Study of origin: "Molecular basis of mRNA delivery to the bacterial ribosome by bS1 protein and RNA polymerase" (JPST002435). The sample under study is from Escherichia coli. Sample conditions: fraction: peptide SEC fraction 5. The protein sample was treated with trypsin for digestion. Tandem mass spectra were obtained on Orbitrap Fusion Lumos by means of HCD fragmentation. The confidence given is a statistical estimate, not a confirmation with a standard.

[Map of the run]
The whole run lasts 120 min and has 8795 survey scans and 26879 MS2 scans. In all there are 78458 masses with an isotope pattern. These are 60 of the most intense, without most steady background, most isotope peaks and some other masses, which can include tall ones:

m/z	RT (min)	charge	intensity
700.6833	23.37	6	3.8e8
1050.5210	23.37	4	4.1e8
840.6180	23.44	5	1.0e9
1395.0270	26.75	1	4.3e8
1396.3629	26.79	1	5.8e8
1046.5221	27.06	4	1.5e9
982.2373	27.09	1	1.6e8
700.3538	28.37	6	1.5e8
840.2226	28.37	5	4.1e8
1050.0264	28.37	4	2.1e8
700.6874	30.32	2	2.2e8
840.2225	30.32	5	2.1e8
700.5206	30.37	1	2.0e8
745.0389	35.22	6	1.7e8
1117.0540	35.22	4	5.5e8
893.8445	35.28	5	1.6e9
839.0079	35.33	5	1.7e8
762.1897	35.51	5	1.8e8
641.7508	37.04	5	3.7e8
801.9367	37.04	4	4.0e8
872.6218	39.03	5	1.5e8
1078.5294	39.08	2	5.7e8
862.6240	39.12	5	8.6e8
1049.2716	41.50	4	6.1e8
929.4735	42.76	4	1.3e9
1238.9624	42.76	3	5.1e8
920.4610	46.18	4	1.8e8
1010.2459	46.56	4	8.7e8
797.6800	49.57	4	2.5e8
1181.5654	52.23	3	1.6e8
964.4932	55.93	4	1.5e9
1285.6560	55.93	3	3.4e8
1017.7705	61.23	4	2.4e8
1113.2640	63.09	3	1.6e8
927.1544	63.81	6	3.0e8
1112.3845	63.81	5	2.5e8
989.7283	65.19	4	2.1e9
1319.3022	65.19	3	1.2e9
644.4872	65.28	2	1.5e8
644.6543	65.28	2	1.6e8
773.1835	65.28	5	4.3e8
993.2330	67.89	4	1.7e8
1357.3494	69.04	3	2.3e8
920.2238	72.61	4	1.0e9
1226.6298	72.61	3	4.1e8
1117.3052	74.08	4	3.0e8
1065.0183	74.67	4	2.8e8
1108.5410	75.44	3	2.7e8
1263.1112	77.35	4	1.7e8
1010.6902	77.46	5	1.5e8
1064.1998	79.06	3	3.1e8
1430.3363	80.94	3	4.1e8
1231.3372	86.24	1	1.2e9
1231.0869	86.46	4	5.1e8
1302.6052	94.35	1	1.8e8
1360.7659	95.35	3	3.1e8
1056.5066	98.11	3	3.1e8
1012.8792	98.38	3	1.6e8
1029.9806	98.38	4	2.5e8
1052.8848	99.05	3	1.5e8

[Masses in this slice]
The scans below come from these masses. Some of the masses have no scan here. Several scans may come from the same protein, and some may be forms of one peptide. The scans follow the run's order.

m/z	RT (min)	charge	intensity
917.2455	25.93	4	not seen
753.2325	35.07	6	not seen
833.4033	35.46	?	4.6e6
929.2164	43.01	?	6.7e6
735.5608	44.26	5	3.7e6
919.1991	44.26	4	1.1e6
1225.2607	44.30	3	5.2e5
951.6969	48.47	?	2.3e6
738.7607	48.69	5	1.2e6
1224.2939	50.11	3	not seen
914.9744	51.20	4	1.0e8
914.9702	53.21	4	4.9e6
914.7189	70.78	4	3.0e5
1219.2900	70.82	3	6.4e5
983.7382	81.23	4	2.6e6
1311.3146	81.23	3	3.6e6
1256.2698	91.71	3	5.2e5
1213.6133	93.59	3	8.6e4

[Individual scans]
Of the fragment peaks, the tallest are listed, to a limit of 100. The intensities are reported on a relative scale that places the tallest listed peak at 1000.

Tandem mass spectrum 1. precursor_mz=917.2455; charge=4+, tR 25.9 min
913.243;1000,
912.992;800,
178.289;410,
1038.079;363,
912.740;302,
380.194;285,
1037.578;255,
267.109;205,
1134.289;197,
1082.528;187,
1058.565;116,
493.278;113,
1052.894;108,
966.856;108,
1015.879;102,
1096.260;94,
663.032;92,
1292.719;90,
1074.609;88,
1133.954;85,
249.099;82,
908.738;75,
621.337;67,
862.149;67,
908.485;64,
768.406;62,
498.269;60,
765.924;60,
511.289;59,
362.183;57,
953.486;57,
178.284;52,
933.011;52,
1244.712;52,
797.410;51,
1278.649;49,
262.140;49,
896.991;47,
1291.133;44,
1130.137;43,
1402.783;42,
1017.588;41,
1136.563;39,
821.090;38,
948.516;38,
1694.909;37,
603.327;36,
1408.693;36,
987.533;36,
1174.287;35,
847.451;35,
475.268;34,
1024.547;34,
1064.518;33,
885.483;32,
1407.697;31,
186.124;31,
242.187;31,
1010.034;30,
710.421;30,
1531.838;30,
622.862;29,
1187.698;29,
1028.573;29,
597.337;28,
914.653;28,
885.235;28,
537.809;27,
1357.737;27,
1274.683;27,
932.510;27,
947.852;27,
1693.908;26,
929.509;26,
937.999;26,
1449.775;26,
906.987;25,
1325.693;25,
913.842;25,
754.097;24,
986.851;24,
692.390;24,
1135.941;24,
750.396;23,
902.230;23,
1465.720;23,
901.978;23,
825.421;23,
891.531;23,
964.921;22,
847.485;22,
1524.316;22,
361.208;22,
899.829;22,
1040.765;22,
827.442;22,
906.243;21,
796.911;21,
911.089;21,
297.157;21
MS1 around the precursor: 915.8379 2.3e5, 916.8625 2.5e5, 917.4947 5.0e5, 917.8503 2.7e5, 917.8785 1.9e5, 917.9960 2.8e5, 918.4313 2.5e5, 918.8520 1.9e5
Best match: EHLIQFGGAEPVEGKPIAVYGAGTGLGVAHLVHVDK
Confidence: confident
Runners-up: n/a
Fragment matches: 186.12 -> int(GK) | 249.10 -> b2-H2O | 262.14 -> y2 | 267.11 -> b2 | 361.21 -> y3 | 362.18 -> b3-H2O | 380.19 -> b3 | 475.27 -> b4-H2O | 493.28 -> b4 | 498.27 -> y4 | 511.29 -> int(PVEGK) | 537.81 -> y10^2 | 597.34 -> y5 | 603.33 -> b5-H2O | 621.34 -> b5 | 622.86 -> y12^2 | 710.42 -> y6 | 750.40 -> b6-H2O | 765.92 -> y16^2 | 768.41 -> b6 | 796.91 -> b15^2 | 825.42 -> b7 | 847.45 -> y17^2 | 847.49 -> y7 | 862.15 -> y26^3 | 896.99 -> y18^2 | 901.98 -> b17^2 | 912.74 -> parent-H2O^4 | 912.99 -> parent-NH3^4 | 913.24 -> parent-NH3^4+i | 932.51 -> y19^2 | 933.01 -> y19^2+i | 947.85 -> y29^3 | 953.49 -> b9 | 966.86 -> y30^3 | 1015.88 -> y31^3 | 1017.59 -> y9 | 1028.57 -> y21-H2O^2 | 1037.58 -> y21^2 | 1038.08 -> y21^2+i | 1058.57 -> y32^3 | 1064.52 -> b10-H2O | 1074.61 -> y10 | 1082.53 -> b10 | 1096.26 -> y33^3 | 1130.14 -> y23^2 | 1133.95 -> y34^3 | 1134.29 -> y34^3+i | 1187.70 -> y11 | 1244.71 -> y12 | 1278.65 -> b12 | 1292.72 -> y26^2 | 1402.78 -> y14 | 1407.70 -> b13 | 1408.69 -> b13+i | 1449.78 -> y30^2 | 1693.91 -> y17 | 1694.91 -> y17+i

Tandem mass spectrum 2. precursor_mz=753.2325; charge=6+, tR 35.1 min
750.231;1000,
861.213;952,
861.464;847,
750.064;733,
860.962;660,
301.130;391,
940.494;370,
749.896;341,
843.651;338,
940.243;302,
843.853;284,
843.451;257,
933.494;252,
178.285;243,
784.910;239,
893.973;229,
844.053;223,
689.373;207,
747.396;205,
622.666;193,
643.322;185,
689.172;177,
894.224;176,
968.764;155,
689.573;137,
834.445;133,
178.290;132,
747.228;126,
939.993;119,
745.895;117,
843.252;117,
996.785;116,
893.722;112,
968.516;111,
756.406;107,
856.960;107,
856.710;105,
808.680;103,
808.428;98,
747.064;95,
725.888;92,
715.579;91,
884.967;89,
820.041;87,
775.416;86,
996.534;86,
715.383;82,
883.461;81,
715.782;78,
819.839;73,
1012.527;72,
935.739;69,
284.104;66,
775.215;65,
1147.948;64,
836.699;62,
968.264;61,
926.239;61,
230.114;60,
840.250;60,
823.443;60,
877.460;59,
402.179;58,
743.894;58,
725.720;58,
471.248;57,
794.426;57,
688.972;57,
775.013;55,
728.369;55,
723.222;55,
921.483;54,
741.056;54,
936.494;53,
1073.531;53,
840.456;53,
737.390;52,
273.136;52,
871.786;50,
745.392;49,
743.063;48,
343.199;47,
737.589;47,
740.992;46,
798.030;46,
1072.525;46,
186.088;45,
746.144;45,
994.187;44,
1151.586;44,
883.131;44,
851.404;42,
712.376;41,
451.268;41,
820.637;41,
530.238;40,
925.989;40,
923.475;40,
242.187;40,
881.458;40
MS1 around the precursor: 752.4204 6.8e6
Best match: YHTQLLGQMPLHISLREDLDKGTPTVISRPESEFTAIYR picked at isotope +2
Confidence: probable
Runners-up: n/a
Fragment matches: 273.14 -> a2 | 301.13 -> b2 | 343.20 -> int(TQL) | 402.18 -> b3 | 451.27 -> y3 | 471.25 -> b8^2 | 530.24 -> b4 | 622.67 -> y16^3 | 643.32 -> b5 | 725.72 -> y38^6 | 725.89 -> y38^6+i | 728.37 -> y12^2 | 749.90 -> parent-H2O^6 | 750.06 -> parent-NH3^6 | 750.23 -> parent-NH3^6+i | 756.41 -> b6 | 784.91 -> y13^2 | 834.45 -> y14^2 | 881.46 -> y7-H2O | 883.13 -> b23^3 | 883.46 -> b23^3+i | 884.97 -> y15^2 | 923.48 -> b8-H2O | 933.49 -> y16^2 | 994.19 -> y26^3 | 1012.53 -> y18^2 | 1072.53 -> b9 | 1073.53 -> b9+i

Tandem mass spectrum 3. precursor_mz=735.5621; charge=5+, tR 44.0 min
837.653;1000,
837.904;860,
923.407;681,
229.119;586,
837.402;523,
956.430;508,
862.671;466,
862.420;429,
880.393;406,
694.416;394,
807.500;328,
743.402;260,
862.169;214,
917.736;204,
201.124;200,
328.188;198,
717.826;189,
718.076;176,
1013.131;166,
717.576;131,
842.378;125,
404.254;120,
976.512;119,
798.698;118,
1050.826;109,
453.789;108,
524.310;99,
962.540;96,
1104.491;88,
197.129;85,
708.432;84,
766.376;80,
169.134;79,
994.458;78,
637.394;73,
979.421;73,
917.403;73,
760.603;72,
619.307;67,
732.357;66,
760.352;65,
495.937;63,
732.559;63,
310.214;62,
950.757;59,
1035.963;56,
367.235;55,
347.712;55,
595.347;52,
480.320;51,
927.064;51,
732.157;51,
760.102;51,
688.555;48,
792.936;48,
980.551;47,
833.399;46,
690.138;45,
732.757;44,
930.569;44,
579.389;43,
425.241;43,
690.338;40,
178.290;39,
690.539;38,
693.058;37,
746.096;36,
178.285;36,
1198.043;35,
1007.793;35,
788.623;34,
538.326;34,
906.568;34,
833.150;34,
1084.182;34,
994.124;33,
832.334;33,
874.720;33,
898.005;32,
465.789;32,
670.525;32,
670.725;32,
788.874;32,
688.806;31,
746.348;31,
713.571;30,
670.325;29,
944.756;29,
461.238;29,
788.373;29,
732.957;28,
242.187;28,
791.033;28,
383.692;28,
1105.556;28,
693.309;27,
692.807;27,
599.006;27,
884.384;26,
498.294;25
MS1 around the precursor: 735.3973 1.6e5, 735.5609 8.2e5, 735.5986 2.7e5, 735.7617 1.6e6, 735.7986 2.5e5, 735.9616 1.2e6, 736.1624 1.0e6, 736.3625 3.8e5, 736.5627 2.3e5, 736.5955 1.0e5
Best match: VEVPVLGIVENMSVHIC(cam)SNC(cam)GHHEPIFGTGGAEK
Confidence: confident
Runners-up: n/a
Fragment matches: 169.13 -> int(VP-CO) | 197.13 -> int(VP) | 201.12 -> a2 | 229.12 -> b2 | 310.21 -> int(PVL) | 328.19 -> b3 | 367.24 -> int(PVLG) | 383.69 -> y8^2 | 425.24 -> b4 | 461.24 -> y5 | 480.32 -> int(PVLGI) | 524.31 -> b5 | 579.39 -> int(PVLGIV) | 619.31 -> y7 | 637.39 -> b6 | 690.34 -> y13^2 | 694.42 -> b7 | 732.16 -> parent-NH3^5 | 732.36 -> parent-NH3^5+i | 732.56 -> parent-NH3^5+2i | 732.76 -> parent-NH3^5+3i | 766.38 -> y8 | 798.70 -> y22^3 | 807.50 -> b8 | 842.38 -> y23^3 | 880.39 -> y24^3 | 906.57 -> b9 | 923.41 -> y25^3 | 956.43 -> y26^3 | 976.51 -> y10 | 979.42 -> y18^2 | 994.12 -> y27^3 | 994.46 -> y27^3+i | 1013.13 -> y28^3 | 1035.96 -> y19^2 | 1050.83 -> y29^3 | 1104.49 -> y20^2 | 1105.56 -> y11

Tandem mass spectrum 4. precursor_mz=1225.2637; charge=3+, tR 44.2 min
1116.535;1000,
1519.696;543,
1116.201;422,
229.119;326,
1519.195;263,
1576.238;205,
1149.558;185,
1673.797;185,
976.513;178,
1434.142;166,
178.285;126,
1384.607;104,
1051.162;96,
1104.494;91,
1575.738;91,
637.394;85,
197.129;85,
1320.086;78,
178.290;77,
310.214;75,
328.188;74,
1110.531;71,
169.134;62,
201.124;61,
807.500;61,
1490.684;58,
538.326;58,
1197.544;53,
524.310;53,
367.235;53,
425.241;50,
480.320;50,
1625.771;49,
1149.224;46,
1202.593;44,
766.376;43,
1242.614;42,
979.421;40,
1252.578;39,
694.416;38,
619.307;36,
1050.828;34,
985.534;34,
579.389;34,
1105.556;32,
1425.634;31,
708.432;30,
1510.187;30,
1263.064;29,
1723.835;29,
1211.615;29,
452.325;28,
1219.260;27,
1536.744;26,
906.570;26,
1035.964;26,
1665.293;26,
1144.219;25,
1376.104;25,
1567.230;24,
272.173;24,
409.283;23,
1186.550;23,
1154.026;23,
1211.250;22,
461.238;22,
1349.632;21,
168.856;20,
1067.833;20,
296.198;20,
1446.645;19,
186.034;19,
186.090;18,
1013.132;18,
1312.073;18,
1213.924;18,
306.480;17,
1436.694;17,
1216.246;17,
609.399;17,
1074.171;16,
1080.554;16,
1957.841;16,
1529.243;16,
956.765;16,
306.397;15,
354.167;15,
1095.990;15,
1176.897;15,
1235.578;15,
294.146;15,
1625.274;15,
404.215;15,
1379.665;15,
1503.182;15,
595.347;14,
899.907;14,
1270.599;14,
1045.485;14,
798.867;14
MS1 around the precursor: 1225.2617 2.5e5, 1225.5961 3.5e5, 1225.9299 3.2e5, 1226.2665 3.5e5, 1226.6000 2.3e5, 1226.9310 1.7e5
Same neutral mass as scan 3, at another charge and at about the same time. The peaks in common include that scan's y5, y7, y8, y10, y11, y18^2, y19^2 and y20^2.
Best match: VEVPVLGIVENMSVHIC(cam)SNC(cam)GHHEPIFGTGGAEK
Confidence: confident
Runners-up: n/a
Fragment matches: 169.13 -> int(VP-CO) | 186.09 -> int(GGA) | 197.13 -> int(VP) | 201.12 -> a2 | 229.12 -> b2 | 296.20 -> int(VPV) | 310.21 -> int(PVL) | 328.19 -> b3 | 367.24 -> int(PVLG) | 404.22 -> y4 | 409.28 -> int(VPVL) | 425.24 -> b4 | 461.24 -> y5 | 480.32 -> int(PVLGI) | 524.31 -> b5 | 579.39 -> int(PVLGIV) | 609.40 -> a6 | 619.31 -> y7 | 637.39 -> b6 | 694.42 -> b7 | 766.38 -> y8 | 798.87 -> y15^2 | 807.50 -> b8 | 906.57 -> b9 | 976.51 -> y10 | 979.42 -> y18^2 | 1035.96 -> y19^2 | 1104.49 -> y20^2 | 1105.56 -> y11 | 1110.53 -> b20-H2O^2 | 1116.20 -> y31^3 | 1116.54 -> y31^3+i | 1149.22 -> y32^3 | 1154.03 -> y21^2 | 1197.54 -> y22^2 | 1219.26 -> parent-H2O^3 | 1242.61 -> y12 | 1263.06 -> y23^2 | 1320.09 -> y24^2 | 1349.63 -> b24^2 | 1376.10 -> y25-NH3^2 | 1379.67 -> y13 | 1384.61 -> y25^2 | 1425.63 -> y26-NH3^2 | 1434.14 -> y26^2 | 1436.69 -> y14 | 1490.68 -> y27^2 | 1510.19 -> y28-H2O^2 | 1519.20 -> y28^2 | 1519.70 -> y28^2+i | 1567.23 -> y29-NH3^2 | 1575.74 -> y29^2 | 1576.24 -> y29^2+i | 1625.27 -> y30^2 | 1625.77 -> y30^2+i | 1665.29 -> y31-NH3^2 | 1673.80 -> y31^2 | 1957.84 -> y18

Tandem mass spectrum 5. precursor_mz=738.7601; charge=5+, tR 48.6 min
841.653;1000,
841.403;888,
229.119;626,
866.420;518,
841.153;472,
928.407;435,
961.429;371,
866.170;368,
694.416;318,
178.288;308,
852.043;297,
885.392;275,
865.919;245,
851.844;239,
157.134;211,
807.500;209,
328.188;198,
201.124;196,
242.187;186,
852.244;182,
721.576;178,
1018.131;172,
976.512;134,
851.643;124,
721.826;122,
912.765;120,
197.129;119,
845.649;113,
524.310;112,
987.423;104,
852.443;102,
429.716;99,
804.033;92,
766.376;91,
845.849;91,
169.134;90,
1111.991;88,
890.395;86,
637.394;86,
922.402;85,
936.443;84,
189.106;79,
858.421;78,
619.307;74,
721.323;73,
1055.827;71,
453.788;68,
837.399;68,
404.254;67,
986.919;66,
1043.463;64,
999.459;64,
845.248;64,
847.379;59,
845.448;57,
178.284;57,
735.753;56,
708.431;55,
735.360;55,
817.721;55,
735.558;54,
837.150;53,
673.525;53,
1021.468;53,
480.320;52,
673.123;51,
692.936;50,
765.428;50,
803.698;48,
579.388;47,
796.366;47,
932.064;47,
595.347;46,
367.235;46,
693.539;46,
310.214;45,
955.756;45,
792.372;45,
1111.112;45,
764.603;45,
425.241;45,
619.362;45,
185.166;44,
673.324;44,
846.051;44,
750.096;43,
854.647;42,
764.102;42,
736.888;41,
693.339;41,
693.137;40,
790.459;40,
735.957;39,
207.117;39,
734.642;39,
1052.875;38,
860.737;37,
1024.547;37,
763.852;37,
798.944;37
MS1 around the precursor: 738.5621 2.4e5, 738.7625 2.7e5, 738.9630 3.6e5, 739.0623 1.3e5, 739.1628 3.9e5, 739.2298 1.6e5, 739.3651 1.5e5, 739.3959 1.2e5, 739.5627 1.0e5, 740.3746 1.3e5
Against scan 3, this peptide measures about 15.99 Da heavier. The peaks in common include that scan's b4, b5, b6, b7, b8, y7, y8 and y10. Shifted by that mass, divided by the ion's charge: that scan's y27^3 to 999.46.
Best match: VEVPVLGIVENM(ox)SVHIC(cam)SNC(cam)GHHEPIFGTGGAEK
Confidence: probable
Runners-up: n/a
Fragment matches: 201.12 -> a2 | 229.12 -> b2 | 328.19 -> b3 | 425.24 -> b4 | 524.31 -> b5 | 619.31 -> y7 | 637.39 -> b6 | 673.32 -> y31^5 | 673.53 -> y31^5+i | 693.14 -> y32^5 | 693.34 -> y32^5+i | 693.54 -> y32^5+2i | 694.42 -> b7 | 735.36 -> parent-NH3^5 | 735.56 -> parent-NH3^5+i | 735.75 -> parent-NH3^5+2i | 735.96 -> parent-NH3^5+3i | 766.38 -> y8 | 807.50 -> b8 | 847.38 -> y16-NH3^2 | 890.40 -> y17-H2O^2 | 976.51 -> y10 | 999.46 -> y27^3

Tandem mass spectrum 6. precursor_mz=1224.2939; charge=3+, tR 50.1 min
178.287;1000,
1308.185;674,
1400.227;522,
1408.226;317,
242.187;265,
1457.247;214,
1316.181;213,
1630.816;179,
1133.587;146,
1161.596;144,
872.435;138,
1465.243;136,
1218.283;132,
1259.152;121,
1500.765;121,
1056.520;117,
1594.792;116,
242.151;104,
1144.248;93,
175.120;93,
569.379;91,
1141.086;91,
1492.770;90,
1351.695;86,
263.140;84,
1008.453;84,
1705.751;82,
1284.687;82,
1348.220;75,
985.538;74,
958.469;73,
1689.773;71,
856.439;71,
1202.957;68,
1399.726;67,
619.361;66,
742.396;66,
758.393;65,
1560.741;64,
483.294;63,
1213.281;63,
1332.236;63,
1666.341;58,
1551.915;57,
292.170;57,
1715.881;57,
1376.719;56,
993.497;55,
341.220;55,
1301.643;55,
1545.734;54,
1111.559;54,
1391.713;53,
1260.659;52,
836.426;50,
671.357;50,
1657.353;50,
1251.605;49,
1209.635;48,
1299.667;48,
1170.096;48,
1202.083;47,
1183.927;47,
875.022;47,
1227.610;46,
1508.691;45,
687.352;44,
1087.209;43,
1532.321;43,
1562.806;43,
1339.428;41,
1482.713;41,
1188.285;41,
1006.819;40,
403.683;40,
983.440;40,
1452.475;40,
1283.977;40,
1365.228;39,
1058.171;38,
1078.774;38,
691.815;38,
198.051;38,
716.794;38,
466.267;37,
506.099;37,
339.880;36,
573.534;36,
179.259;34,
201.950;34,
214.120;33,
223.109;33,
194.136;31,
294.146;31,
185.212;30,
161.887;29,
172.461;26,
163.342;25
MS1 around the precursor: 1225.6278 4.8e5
Best match: LQVAAGM(ox)ANPSPPVGPALGQQGVNIMEFC(cam)K(me3)AFNAK
Confidence: unlikely
Runners-up: LQVAAGM(ox)ANPSPPVGPALGQQGVNIMEFC(cam)KAFNAK(me3), unlikely
These differ only in where the modification sits.
Fragment matches (first sequence): 242.15 -> b2 | 341.22 -> b3 | 466.27 -> b5-NH3 | 483.29 -> b5 | 687.35 -> b7 | 758.39 -> b8 | 872.44 -> b9 | 1056.52 -> b11 | 1161.60 -> y21^2 | 1202.96 -> parent-CH4SO^3 | 1218.28 -> parent-H2O^3 | 1299.67 -> y24-NH3^2 | 1308.19 -> y24^2 | 1351.70 -> y25^2 | 1391.71 -> y26-NH3^2 | 1400.23 -> y26^2 | 1457.25 -> y27^2 | 1492.77 -> y28^2 | 1562.81 -> y30-CH4SO^2 | 1594.79 -> y30^2

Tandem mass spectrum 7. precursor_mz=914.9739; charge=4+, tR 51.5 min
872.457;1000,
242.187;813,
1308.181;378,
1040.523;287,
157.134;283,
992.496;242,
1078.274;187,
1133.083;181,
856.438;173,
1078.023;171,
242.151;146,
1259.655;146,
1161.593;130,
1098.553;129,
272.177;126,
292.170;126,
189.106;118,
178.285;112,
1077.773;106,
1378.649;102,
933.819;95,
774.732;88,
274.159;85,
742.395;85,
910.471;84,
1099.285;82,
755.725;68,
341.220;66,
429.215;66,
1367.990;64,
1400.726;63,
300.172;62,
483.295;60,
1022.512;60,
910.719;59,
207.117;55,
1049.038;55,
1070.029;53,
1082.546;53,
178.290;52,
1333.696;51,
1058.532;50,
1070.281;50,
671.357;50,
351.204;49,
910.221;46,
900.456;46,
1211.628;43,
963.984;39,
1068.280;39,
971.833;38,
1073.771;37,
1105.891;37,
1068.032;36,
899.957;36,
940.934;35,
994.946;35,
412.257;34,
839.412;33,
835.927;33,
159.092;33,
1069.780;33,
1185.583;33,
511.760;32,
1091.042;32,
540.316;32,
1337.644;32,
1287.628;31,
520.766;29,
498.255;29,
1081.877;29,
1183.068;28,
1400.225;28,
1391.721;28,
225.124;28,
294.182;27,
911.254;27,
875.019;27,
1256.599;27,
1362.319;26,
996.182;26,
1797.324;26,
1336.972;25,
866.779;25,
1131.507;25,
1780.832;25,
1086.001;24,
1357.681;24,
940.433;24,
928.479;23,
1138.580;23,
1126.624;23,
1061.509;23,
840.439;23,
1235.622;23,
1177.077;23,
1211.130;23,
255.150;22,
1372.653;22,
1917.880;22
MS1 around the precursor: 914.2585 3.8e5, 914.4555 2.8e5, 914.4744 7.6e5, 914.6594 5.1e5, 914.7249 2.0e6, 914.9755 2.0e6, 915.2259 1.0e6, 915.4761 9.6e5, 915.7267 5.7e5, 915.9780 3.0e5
Best match: LQVAAGMANPSPPVGPALGQQGVNIM(ox)E(me)FC(cam)K(me)AFNAK
Confidence: unlikely
Runners-up: n/a
Fragment matches: 225.12 -> b2-NH3 | 242.15 -> b2 | 341.22 -> b3 | 412.26 -> b4 | 483.30 -> b5 | 540.32 -> b6 | 671.36 -> b7 | 742.40 -> b8 | 839.41 -> b9-NH3 | 856.44 -> b9 | 910.47 -> parent-H2O^4 | 910.72 -> parent-NH3^4 | 1022.51 -> b11-H2O | 1040.52 -> b11 | 1082.55 -> y31^3 | 1333.70 -> b14

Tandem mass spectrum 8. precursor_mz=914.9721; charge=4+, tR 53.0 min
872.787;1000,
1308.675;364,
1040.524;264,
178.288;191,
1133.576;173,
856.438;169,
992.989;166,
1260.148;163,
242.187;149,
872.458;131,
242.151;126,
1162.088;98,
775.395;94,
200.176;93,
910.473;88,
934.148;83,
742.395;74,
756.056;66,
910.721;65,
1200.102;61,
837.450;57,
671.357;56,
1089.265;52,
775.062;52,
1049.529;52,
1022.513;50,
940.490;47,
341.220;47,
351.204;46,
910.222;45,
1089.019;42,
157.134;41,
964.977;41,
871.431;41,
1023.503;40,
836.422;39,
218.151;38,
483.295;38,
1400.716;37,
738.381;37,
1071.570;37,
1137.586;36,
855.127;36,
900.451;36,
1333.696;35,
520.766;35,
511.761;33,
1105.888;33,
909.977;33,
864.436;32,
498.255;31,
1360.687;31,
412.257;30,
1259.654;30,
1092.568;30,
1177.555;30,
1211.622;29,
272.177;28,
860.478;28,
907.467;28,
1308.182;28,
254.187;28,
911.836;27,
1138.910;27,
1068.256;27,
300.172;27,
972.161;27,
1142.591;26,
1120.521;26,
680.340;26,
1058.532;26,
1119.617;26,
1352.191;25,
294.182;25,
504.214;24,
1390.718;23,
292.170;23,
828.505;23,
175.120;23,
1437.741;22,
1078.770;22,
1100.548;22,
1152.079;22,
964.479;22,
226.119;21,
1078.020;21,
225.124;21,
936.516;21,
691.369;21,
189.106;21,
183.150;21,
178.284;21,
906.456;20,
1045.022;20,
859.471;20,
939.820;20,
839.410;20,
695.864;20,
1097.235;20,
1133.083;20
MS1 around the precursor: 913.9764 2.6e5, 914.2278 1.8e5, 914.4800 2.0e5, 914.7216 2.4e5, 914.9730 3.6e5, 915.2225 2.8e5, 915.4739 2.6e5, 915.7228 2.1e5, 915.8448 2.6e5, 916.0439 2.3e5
Best match: LQVAAGMANPSPPVGPALGQQGVNIM(ox)E(me)FC(cam)K(me)AFNAK
Confidence: unlikely
Runners-up: n/a
Fragment matches: 218.15 -> y2 | 225.12 -> b2-NH3 | 226.12 -> int(GPA) | 242.15 -> b2 | 294.18 -> int(PPV) | 341.22 -> b3 | 351.20 -> int(PPVG) | 412.26 -> b4 | 483.30 -> b5 | 671.36 -> b7 | 742.40 -> b8 | 775.40 -> y21^3 | 839.41 -> b9-NH3 | 856.44 -> b9 | 910.47 -> parent-H2O^4 | 910.72 -> parent-NH3^4 | 964.98 -> y16^2 | 1022.51 -> b11-H2O | 1023.50 -> b11-NH3 | 1040.52 -> b11 | 1137.59 -> b12 | 1333.70 -> b14 | 1390.72 -> b15

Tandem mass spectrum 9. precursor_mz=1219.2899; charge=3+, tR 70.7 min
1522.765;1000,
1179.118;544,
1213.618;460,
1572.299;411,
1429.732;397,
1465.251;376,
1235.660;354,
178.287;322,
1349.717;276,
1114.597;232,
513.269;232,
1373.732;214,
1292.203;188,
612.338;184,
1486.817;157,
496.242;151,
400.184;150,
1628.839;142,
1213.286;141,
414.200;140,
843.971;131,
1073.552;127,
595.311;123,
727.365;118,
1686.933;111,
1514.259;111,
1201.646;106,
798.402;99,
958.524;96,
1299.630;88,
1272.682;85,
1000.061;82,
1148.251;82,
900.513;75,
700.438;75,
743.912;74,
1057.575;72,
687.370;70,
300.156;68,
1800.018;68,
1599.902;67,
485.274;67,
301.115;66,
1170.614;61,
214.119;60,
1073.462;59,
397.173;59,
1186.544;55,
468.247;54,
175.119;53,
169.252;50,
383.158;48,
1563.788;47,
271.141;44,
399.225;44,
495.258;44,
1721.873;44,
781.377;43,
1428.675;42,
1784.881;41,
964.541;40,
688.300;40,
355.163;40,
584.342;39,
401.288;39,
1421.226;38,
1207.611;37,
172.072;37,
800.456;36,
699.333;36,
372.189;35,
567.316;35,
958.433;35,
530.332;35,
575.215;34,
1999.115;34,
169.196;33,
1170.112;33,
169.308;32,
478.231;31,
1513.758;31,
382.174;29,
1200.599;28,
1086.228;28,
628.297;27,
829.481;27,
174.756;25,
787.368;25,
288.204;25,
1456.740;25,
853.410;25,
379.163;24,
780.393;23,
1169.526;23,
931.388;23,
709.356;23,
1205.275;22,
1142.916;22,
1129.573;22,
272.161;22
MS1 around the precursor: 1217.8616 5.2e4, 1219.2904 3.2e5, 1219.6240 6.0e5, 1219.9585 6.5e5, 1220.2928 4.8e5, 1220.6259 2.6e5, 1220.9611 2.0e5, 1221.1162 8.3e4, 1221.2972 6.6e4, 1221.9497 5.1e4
Best match: VNGELVDAC(cam)DLIENDAQLSIITAKDEEGLEIIR
Confidence: confident
Runners-up: n/a
Fragment matches: 172.07 -> int(NG) | 175.12 -> y1 | 214.12 -> b2 | 271.14 -> b3 | 288.20 -> y2 | 300.16 -> int(GEL) | 301.12 -> int(NGE) | 372.19 -> a4 | 382.17 -> b4-H2O | 383.16 -> b4-NH3 | 399.23 -> int(GELV) | 400.18 -> b4 | 401.29 -> y3 | 414.20 -> int(NGEL) | 485.27 -> a5 | 495.26 -> b5-H2O | 496.24 -> b5-NH3 | 513.27 -> b5 | 530.33 -> y4 | 584.34 -> a6 | 595.31 -> b6-NH3 | 612.34 -> b6 | 687.37 -> y12^2 | 700.44 -> y6 | 709.36 -> b7-H2O | 727.37 -> b7 | 743.91 -> y13^2 | 780.39 -> b8-H2O | 781.38 -> b8-NH3 | 798.40 -> b8 | 800.46 -> y14^2 | 829.48 -> y7 | 843.97 -> y15^2 | 900.51 -> y16^2 | 958.43 -> b9 | 958.52 -> y8 | 964.54 -> y17^2 | 1000.06 -> y18^2 | 1057.58 -> y19^2 | 1073.46 -> b10 | 1073.55 -> y9 | 1114.60 -> y20^2 | 1148.25 -> y31^3 | 1169.53 -> b11-NH3 | 1170.11 -> y21-H2O^2 | 1170.61 -> y21-NH3^2 | 1179.12 -> y21^2 | 1186.54 -> b11 | 1201.65 -> y10 | 1213.29 -> parent-H2O^3 | 1213.62 -> parent-NH3^3 | 1235.66 -> y22^2 | 1272.68 -> y11 | 1292.20 -> y23^2 | 1299.63 -> b12 | 1349.72 -> y24^2 | 1373.73 -> y12 | 1421.23 -> y25-NH3^2 | 1428.68 -> b13 | 1429.73 -> y25^2 | 1456.74 -> y26-NH3^2 | 1465.25 -> y26^2 | 1486.82 -> y13 | 1513.76 -> y27-H2O^2 | 1514.26 -> y27-NH3^2 | 1522.77 -> y27^2 | 1572.30 -> y28^2 | 1599.90 -> y14 | 1628.84 -> y29^2 | 1686.93 -> y15 | 1721.87 -> y31^2 | 1800.02 -> y16 | 1999.12 -> y18

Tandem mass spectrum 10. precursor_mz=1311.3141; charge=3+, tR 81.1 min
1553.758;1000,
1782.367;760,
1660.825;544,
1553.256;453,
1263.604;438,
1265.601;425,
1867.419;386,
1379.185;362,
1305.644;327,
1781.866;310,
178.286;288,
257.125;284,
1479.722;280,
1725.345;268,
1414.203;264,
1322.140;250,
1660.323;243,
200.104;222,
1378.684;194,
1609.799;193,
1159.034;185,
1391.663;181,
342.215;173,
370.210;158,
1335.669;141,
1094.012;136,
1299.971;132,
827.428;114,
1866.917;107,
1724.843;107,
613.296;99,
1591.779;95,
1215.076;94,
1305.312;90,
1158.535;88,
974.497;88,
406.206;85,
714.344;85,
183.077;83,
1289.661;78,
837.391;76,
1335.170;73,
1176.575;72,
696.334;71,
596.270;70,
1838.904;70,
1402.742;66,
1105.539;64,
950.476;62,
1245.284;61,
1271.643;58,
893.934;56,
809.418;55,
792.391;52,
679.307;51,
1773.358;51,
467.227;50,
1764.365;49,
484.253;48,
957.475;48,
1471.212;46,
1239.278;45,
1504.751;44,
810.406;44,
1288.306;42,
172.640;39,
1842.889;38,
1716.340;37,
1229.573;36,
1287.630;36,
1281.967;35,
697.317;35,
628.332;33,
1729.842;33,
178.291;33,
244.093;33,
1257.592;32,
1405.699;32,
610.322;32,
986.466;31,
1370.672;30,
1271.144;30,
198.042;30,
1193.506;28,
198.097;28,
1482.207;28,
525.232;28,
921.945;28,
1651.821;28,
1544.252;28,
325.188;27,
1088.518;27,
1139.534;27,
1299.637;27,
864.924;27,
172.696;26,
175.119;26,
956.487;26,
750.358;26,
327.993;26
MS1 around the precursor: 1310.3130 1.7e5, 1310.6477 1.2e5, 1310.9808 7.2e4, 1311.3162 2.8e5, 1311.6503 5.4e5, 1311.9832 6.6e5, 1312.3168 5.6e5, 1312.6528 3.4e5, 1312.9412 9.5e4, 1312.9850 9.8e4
Best match: AQGINETLFMALITLESQENHSIQPSELSC(cam)ALGSSR
Confidence: confident
Runners-up: n/a
Fragment matches: 175.12 -> y1 | 183.08 -> b2-NH3 | 200.10 -> b2 | 244.09 -> int(NE) | 257.13 -> b3 | 342.22 -> a4 | 370.21 -> b4 | 406.21 -> y4 | 467.23 -> b5-NH3 | 484.25 -> b5 | 596.27 -> b6-NH3 | 613.30 -> b6 | 696.33 -> y13^2 | 697.32 -> b7-NH3 | 714.34 -> b7 | 750.36 -> y7 | 809.42 -> b8-H2O | 810.41 -> b8-NH3 | 827.43 -> b8 | 837.39 -> y8 | 864.92 -> y16^2 | 921.95 -> y17^2 | 950.48 -> y9 | 956.49 -> b9-H2O | 957.48 -> b9-NH3 | 974.50 -> b9 | 986.47 -> y18^2 | 1088.52 -> b10-NH3 | 1094.01 -> y20^2 | 1105.54 -> b10 | 1158.54 -> y21^2 | 1159.03 -> y21^2+i | 1176.58 -> b11 | 1215.08 -> y22^2 | 1263.60 -> y12 | 1265.60 -> y23^2 | 1271.14 -> b23^2 | 1271.64 -> b12-H2O | 1287.63 -> y35^3 | 1289.66 -> b12 | 1305.31 -> parent-H2O^3 | 1305.64 -> parent-NH3^3 | 1322.14 -> y24^2 | 1335.17 -> b24^2 | 1335.67 -> b24^2+i | 1378.68 -> y25^2 | 1379.19 -> y25^2+i | 1391.66 -> y13 | 1402.74 -> b13 | 1405.70 -> y26-NH3^2 | 1414.20 -> y26^2 | 1471.21 -> y27-NH3^2 | 1479.72 -> y27^2 | 1504.75 -> y14 | 1544.25 -> y28-H2O^2 | 1553.26 -> y28^2 | 1553.76 -> y28^2+i | 1591.78 -> y15 | 1609.80 -> y29^2 | 1651.82 -> y30-NH3^2 | 1660.32 -> y30^2 | 1660.83 -> y30^2+i | 1716.34 -> y31-NH3^2 | 1724.84 -> y31^2 | 1725.35 -> y31^2+i | 1773.36 -> y32-NH3^2 | 1781.87 -> y32^2 | 1782.37 -> y32^2+i | 1842.89 -> y17 | 1866.92 -> y34^2 | 1867.42 -> y34^2+i

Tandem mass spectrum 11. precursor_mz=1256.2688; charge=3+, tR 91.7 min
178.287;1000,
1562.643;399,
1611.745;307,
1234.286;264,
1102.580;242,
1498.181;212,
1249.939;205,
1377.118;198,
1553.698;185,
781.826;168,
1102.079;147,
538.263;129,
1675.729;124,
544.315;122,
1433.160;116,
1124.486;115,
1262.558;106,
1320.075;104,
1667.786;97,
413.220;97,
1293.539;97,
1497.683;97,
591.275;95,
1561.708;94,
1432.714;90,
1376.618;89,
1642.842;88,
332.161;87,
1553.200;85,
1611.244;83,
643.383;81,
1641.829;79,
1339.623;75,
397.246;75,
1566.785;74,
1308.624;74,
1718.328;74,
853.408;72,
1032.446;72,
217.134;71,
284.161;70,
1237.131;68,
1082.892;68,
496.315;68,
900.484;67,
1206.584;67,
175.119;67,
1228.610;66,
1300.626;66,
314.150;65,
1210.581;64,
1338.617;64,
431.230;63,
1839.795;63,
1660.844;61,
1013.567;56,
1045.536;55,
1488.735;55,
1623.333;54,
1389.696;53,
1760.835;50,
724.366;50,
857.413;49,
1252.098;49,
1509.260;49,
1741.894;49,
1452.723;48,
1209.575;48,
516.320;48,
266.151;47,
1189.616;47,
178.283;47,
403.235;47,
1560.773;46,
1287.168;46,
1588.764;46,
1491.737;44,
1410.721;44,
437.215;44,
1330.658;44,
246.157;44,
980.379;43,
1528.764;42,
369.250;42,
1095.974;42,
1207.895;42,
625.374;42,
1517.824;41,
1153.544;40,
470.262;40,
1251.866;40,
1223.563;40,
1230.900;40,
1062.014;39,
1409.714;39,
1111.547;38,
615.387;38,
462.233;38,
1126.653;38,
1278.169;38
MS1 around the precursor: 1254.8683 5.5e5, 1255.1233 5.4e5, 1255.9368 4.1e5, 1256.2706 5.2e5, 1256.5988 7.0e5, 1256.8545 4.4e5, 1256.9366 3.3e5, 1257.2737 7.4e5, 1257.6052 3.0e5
Best match: FPSVLVQELIDYIGQSHYLPGDEALNC(cam)DESEAR picked at isotope +2
Confidence: confident
Runners-up: n/a
Fragment matches: 175.12 -> y1 | 217.13 -> a2 | 246.16 -> y2 | 266.15 -> int(PSV-H2O) | 284.16 -> int(PSV) | 314.15 -> b3-H2O | 332.16 -> b3 | 397.25 -> int(PSVL) | 403.24 -> a4 | 413.22 -> b4-H2O | 431.23 -> b4 | 462.23 -> y4 | 470.26 -> int(LVQE) | 496.32 -> int(PSVLV) | 516.32 -> a5 | 544.32 -> b5 | 591.28 -> y5 | 615.39 -> a6 | 625.37 -> b6-H2O | 643.38 -> b6 | 781.83 -> y14^2 | 900.48 -> b8 | 980.38 -> y8 | 1013.57 -> b9 | 1045.54 -> b18^2 | 1095.97 -> y19^2 | 1102.08 -> b19^2 | 1102.58 -> b19^2+i | 1124.49 -> y20^2 | 1126.65 -> b10 | 1206.58 -> y32^3 | 1262.56 -> y22^2 | 1293.54 -> y11 | 1320.08 -> y23^2 | 1376.62 -> y24^2 | 1377.12 -> y24^2+i | 1433.16 -> y25^2 | 1497.68 -> y26^2 | 1498.18 -> y26^2+i | 1517.82 -> b13 | 1553.20 -> y27-NH3^2 | 1553.70 -> y27-NH3^2+i | 1561.71 -> y27^2 | 1562.64 -> y14 | 1611.24 -> y28^2 | 1611.75 -> y28^2+i | 1667.79 -> y29^2 | 1675.73 -> y15 | 1760.84 -> y31^2

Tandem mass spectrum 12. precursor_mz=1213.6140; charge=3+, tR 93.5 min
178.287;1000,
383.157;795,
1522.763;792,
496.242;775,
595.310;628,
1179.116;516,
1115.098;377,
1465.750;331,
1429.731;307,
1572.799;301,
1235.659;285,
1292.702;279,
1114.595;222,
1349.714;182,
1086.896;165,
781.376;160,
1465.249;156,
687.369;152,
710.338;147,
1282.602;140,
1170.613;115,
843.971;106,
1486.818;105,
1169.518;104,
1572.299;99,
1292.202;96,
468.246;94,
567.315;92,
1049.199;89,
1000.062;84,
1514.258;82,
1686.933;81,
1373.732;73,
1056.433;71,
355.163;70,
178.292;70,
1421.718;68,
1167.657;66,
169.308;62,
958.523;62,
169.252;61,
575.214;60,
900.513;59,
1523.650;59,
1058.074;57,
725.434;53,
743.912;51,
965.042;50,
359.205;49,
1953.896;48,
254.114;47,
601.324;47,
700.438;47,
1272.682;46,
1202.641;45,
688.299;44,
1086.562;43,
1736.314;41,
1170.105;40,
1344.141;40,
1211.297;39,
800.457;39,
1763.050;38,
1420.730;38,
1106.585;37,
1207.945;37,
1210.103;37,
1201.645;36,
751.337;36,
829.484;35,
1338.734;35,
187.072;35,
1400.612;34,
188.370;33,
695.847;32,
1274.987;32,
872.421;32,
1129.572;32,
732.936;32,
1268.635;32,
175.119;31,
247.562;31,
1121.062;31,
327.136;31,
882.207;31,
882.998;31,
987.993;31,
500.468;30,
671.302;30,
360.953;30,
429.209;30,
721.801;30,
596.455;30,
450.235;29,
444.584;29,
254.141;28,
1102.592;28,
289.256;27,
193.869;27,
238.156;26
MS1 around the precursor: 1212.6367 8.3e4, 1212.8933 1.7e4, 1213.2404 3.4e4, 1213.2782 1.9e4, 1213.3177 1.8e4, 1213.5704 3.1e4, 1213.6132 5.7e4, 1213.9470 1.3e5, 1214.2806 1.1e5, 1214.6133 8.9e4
Against scan 9, this peptide measures about 17.03 Da lighter. Recurring here: that scan's y21^2, y22^2, y23^2, y24^2, y25^2, y26^2, y27^2 and y28^2. Moved by the same mass: scan 9's b3 to 254.11, b4 to 383.16, b5 to 496.24, b6 to 595.31, b7 to 710.34.
Best match: VN(-nh3)GELVDAC(cam)DLIENDAQLSIITAKDEEGLEIIR
Confidence: likely
Runners-up: n/a
Fragment matches: 175.12 -> y1 | 187.07 -> int(GE) | 254.11 -> b3 | 355.16 -> a4 | 383.16 -> b4 | 468.25 -> a5 | 496.24 -> b5 | 567.32 -> a6 | 595.31 -> b6 | 601.32 -> y10^2 | 687.37 -> y12^2 | 700.44 -> y6 | 710.34 -> b7 | 743.91 -> y13^2 | 781.38 -> b8 | 800.46 -> y14^2 | 829.48 -> y7 | 843.97 -> y15^2 | 900.51 -> y16^2 | 958.52 -> y8 | 1000.06 -> y18^2 | 1056.43 -> b10 | 1114.60 -> y20^2 | 1115.10 -> y20^2+i | 1169.52 -> b11 | 1170.11 -> y21-H2O^2 | 1170.61 -> y21-NH3^2 | 1179.12 -> y21^2 | 1201.65 -> y10 | 1202.64 -> y10+i | 1207.95 -> parent-NH3^3 | 1235.66 -> y22^2 | 1272.68 -> y11 | 1282.60 -> b12 | 1292.20 -> y23^2 | 1292.70 -> y23^2+i | 1349.71 -> y24^2 | 1373.73 -> y12 | 1420.73 -> y25-H2O^2 | 1429.73 -> y25^2 | 1465.25 -> y26^2 | 1465.75 -> y26^2+i | 1486.82 -> y13 | 1514.26 -> y27-NH3^2 | 1522.76 -> y27^2 | 1572.30 -> y28^2 | 1572.80 -> y28^2+i | 1686.93 -> y15

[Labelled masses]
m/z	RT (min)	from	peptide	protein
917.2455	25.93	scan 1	EHLIQFGGAEPVEGKPIAVYGAGTGLGVAHLVHVDK	glk
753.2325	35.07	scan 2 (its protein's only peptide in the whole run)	YHTQLLGQMPLHISLREDLDKGTPTVISRPESEFTAIYR picked at isotope +2	mrp (rests on one peptide)
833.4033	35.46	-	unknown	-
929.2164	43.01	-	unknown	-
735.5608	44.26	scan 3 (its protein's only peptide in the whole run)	VEVPVLGIVENMSVHIC(cam)SNC(cam)GHHEPIFGTGGAEK	mrp (rests on one peptide)
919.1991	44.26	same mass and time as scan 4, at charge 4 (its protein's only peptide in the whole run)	VEVPVLGIVENMSVHIC(cam)SNC(cam)GHHEPIFGTGGAEK	mrp (rests on one peptide)
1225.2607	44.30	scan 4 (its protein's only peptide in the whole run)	VEVPVLGIVENMSVHIC(cam)SNC(cam)GHHEPIFGTGGAEK	mrp (rests on one peptide)
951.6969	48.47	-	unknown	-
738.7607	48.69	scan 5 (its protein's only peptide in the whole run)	VEVPVLGIVENM(ox)SVHIC(cam)SNC(cam)GHHEPIFGTGGAEK	mrp (rests on one peptide)
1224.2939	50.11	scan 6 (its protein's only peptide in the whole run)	LQVAAGM(ox)ANPSPPVGPALGQQGVNIMEFC(cam)K(me3)AFNAK (only a guess)	rplK, if the peptide is right (rests on one peptide)
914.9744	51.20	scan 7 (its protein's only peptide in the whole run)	LQVAAGMANPSPPVGPALGQQGVNIM(ox)E(me)FC(cam)K(me)AFNAK (only a guess)	rplK, if the peptide is right (rests on one peptide)
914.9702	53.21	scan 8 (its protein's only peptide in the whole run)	LQVAAGMANPSPPVGPALGQQGVNIM(ox)E(me)FC(cam)K(me)AFNAK (only a guess)	rplK, if the peptide is right (rests on one peptide)
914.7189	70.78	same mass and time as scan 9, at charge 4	VNGELVDAC(cam)DLIENDAQLSIITAKDEEGLEIIR	thrS
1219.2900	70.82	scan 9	VNGELVDAC(cam)DLIENDAQLSIITAKDEEGLEIIR	thrS
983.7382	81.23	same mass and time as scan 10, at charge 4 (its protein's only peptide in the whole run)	AQGINETLFMALITLESQENHSIQPSELSC(cam)ALGSSR	mprA (rests on one peptide)
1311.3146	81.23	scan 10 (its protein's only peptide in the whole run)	AQGINETLFMALITLESQENHSIQPSELSC(cam)ALGSSR	mprA (rests on one peptide)
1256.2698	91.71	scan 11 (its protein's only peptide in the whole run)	FPSVLVQELIDYIGQSHYLPGDEALNC(cam)DESEAR picked at isotope +2	recC (rests on one peptide)
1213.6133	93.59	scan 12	VN(-nh3)GELVDAC(cam)DLIENDAQLSIITAKDEEGLEIIR (uncertain)	thrS, if the peptide is right

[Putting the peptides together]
- Scans 2, 3, 4 and 5: 2 peptides of Iron-sulfur cluster carrier protein (mrp, P0AF08). These scans cover residues 267-300 and 305-343 of its 369 residues.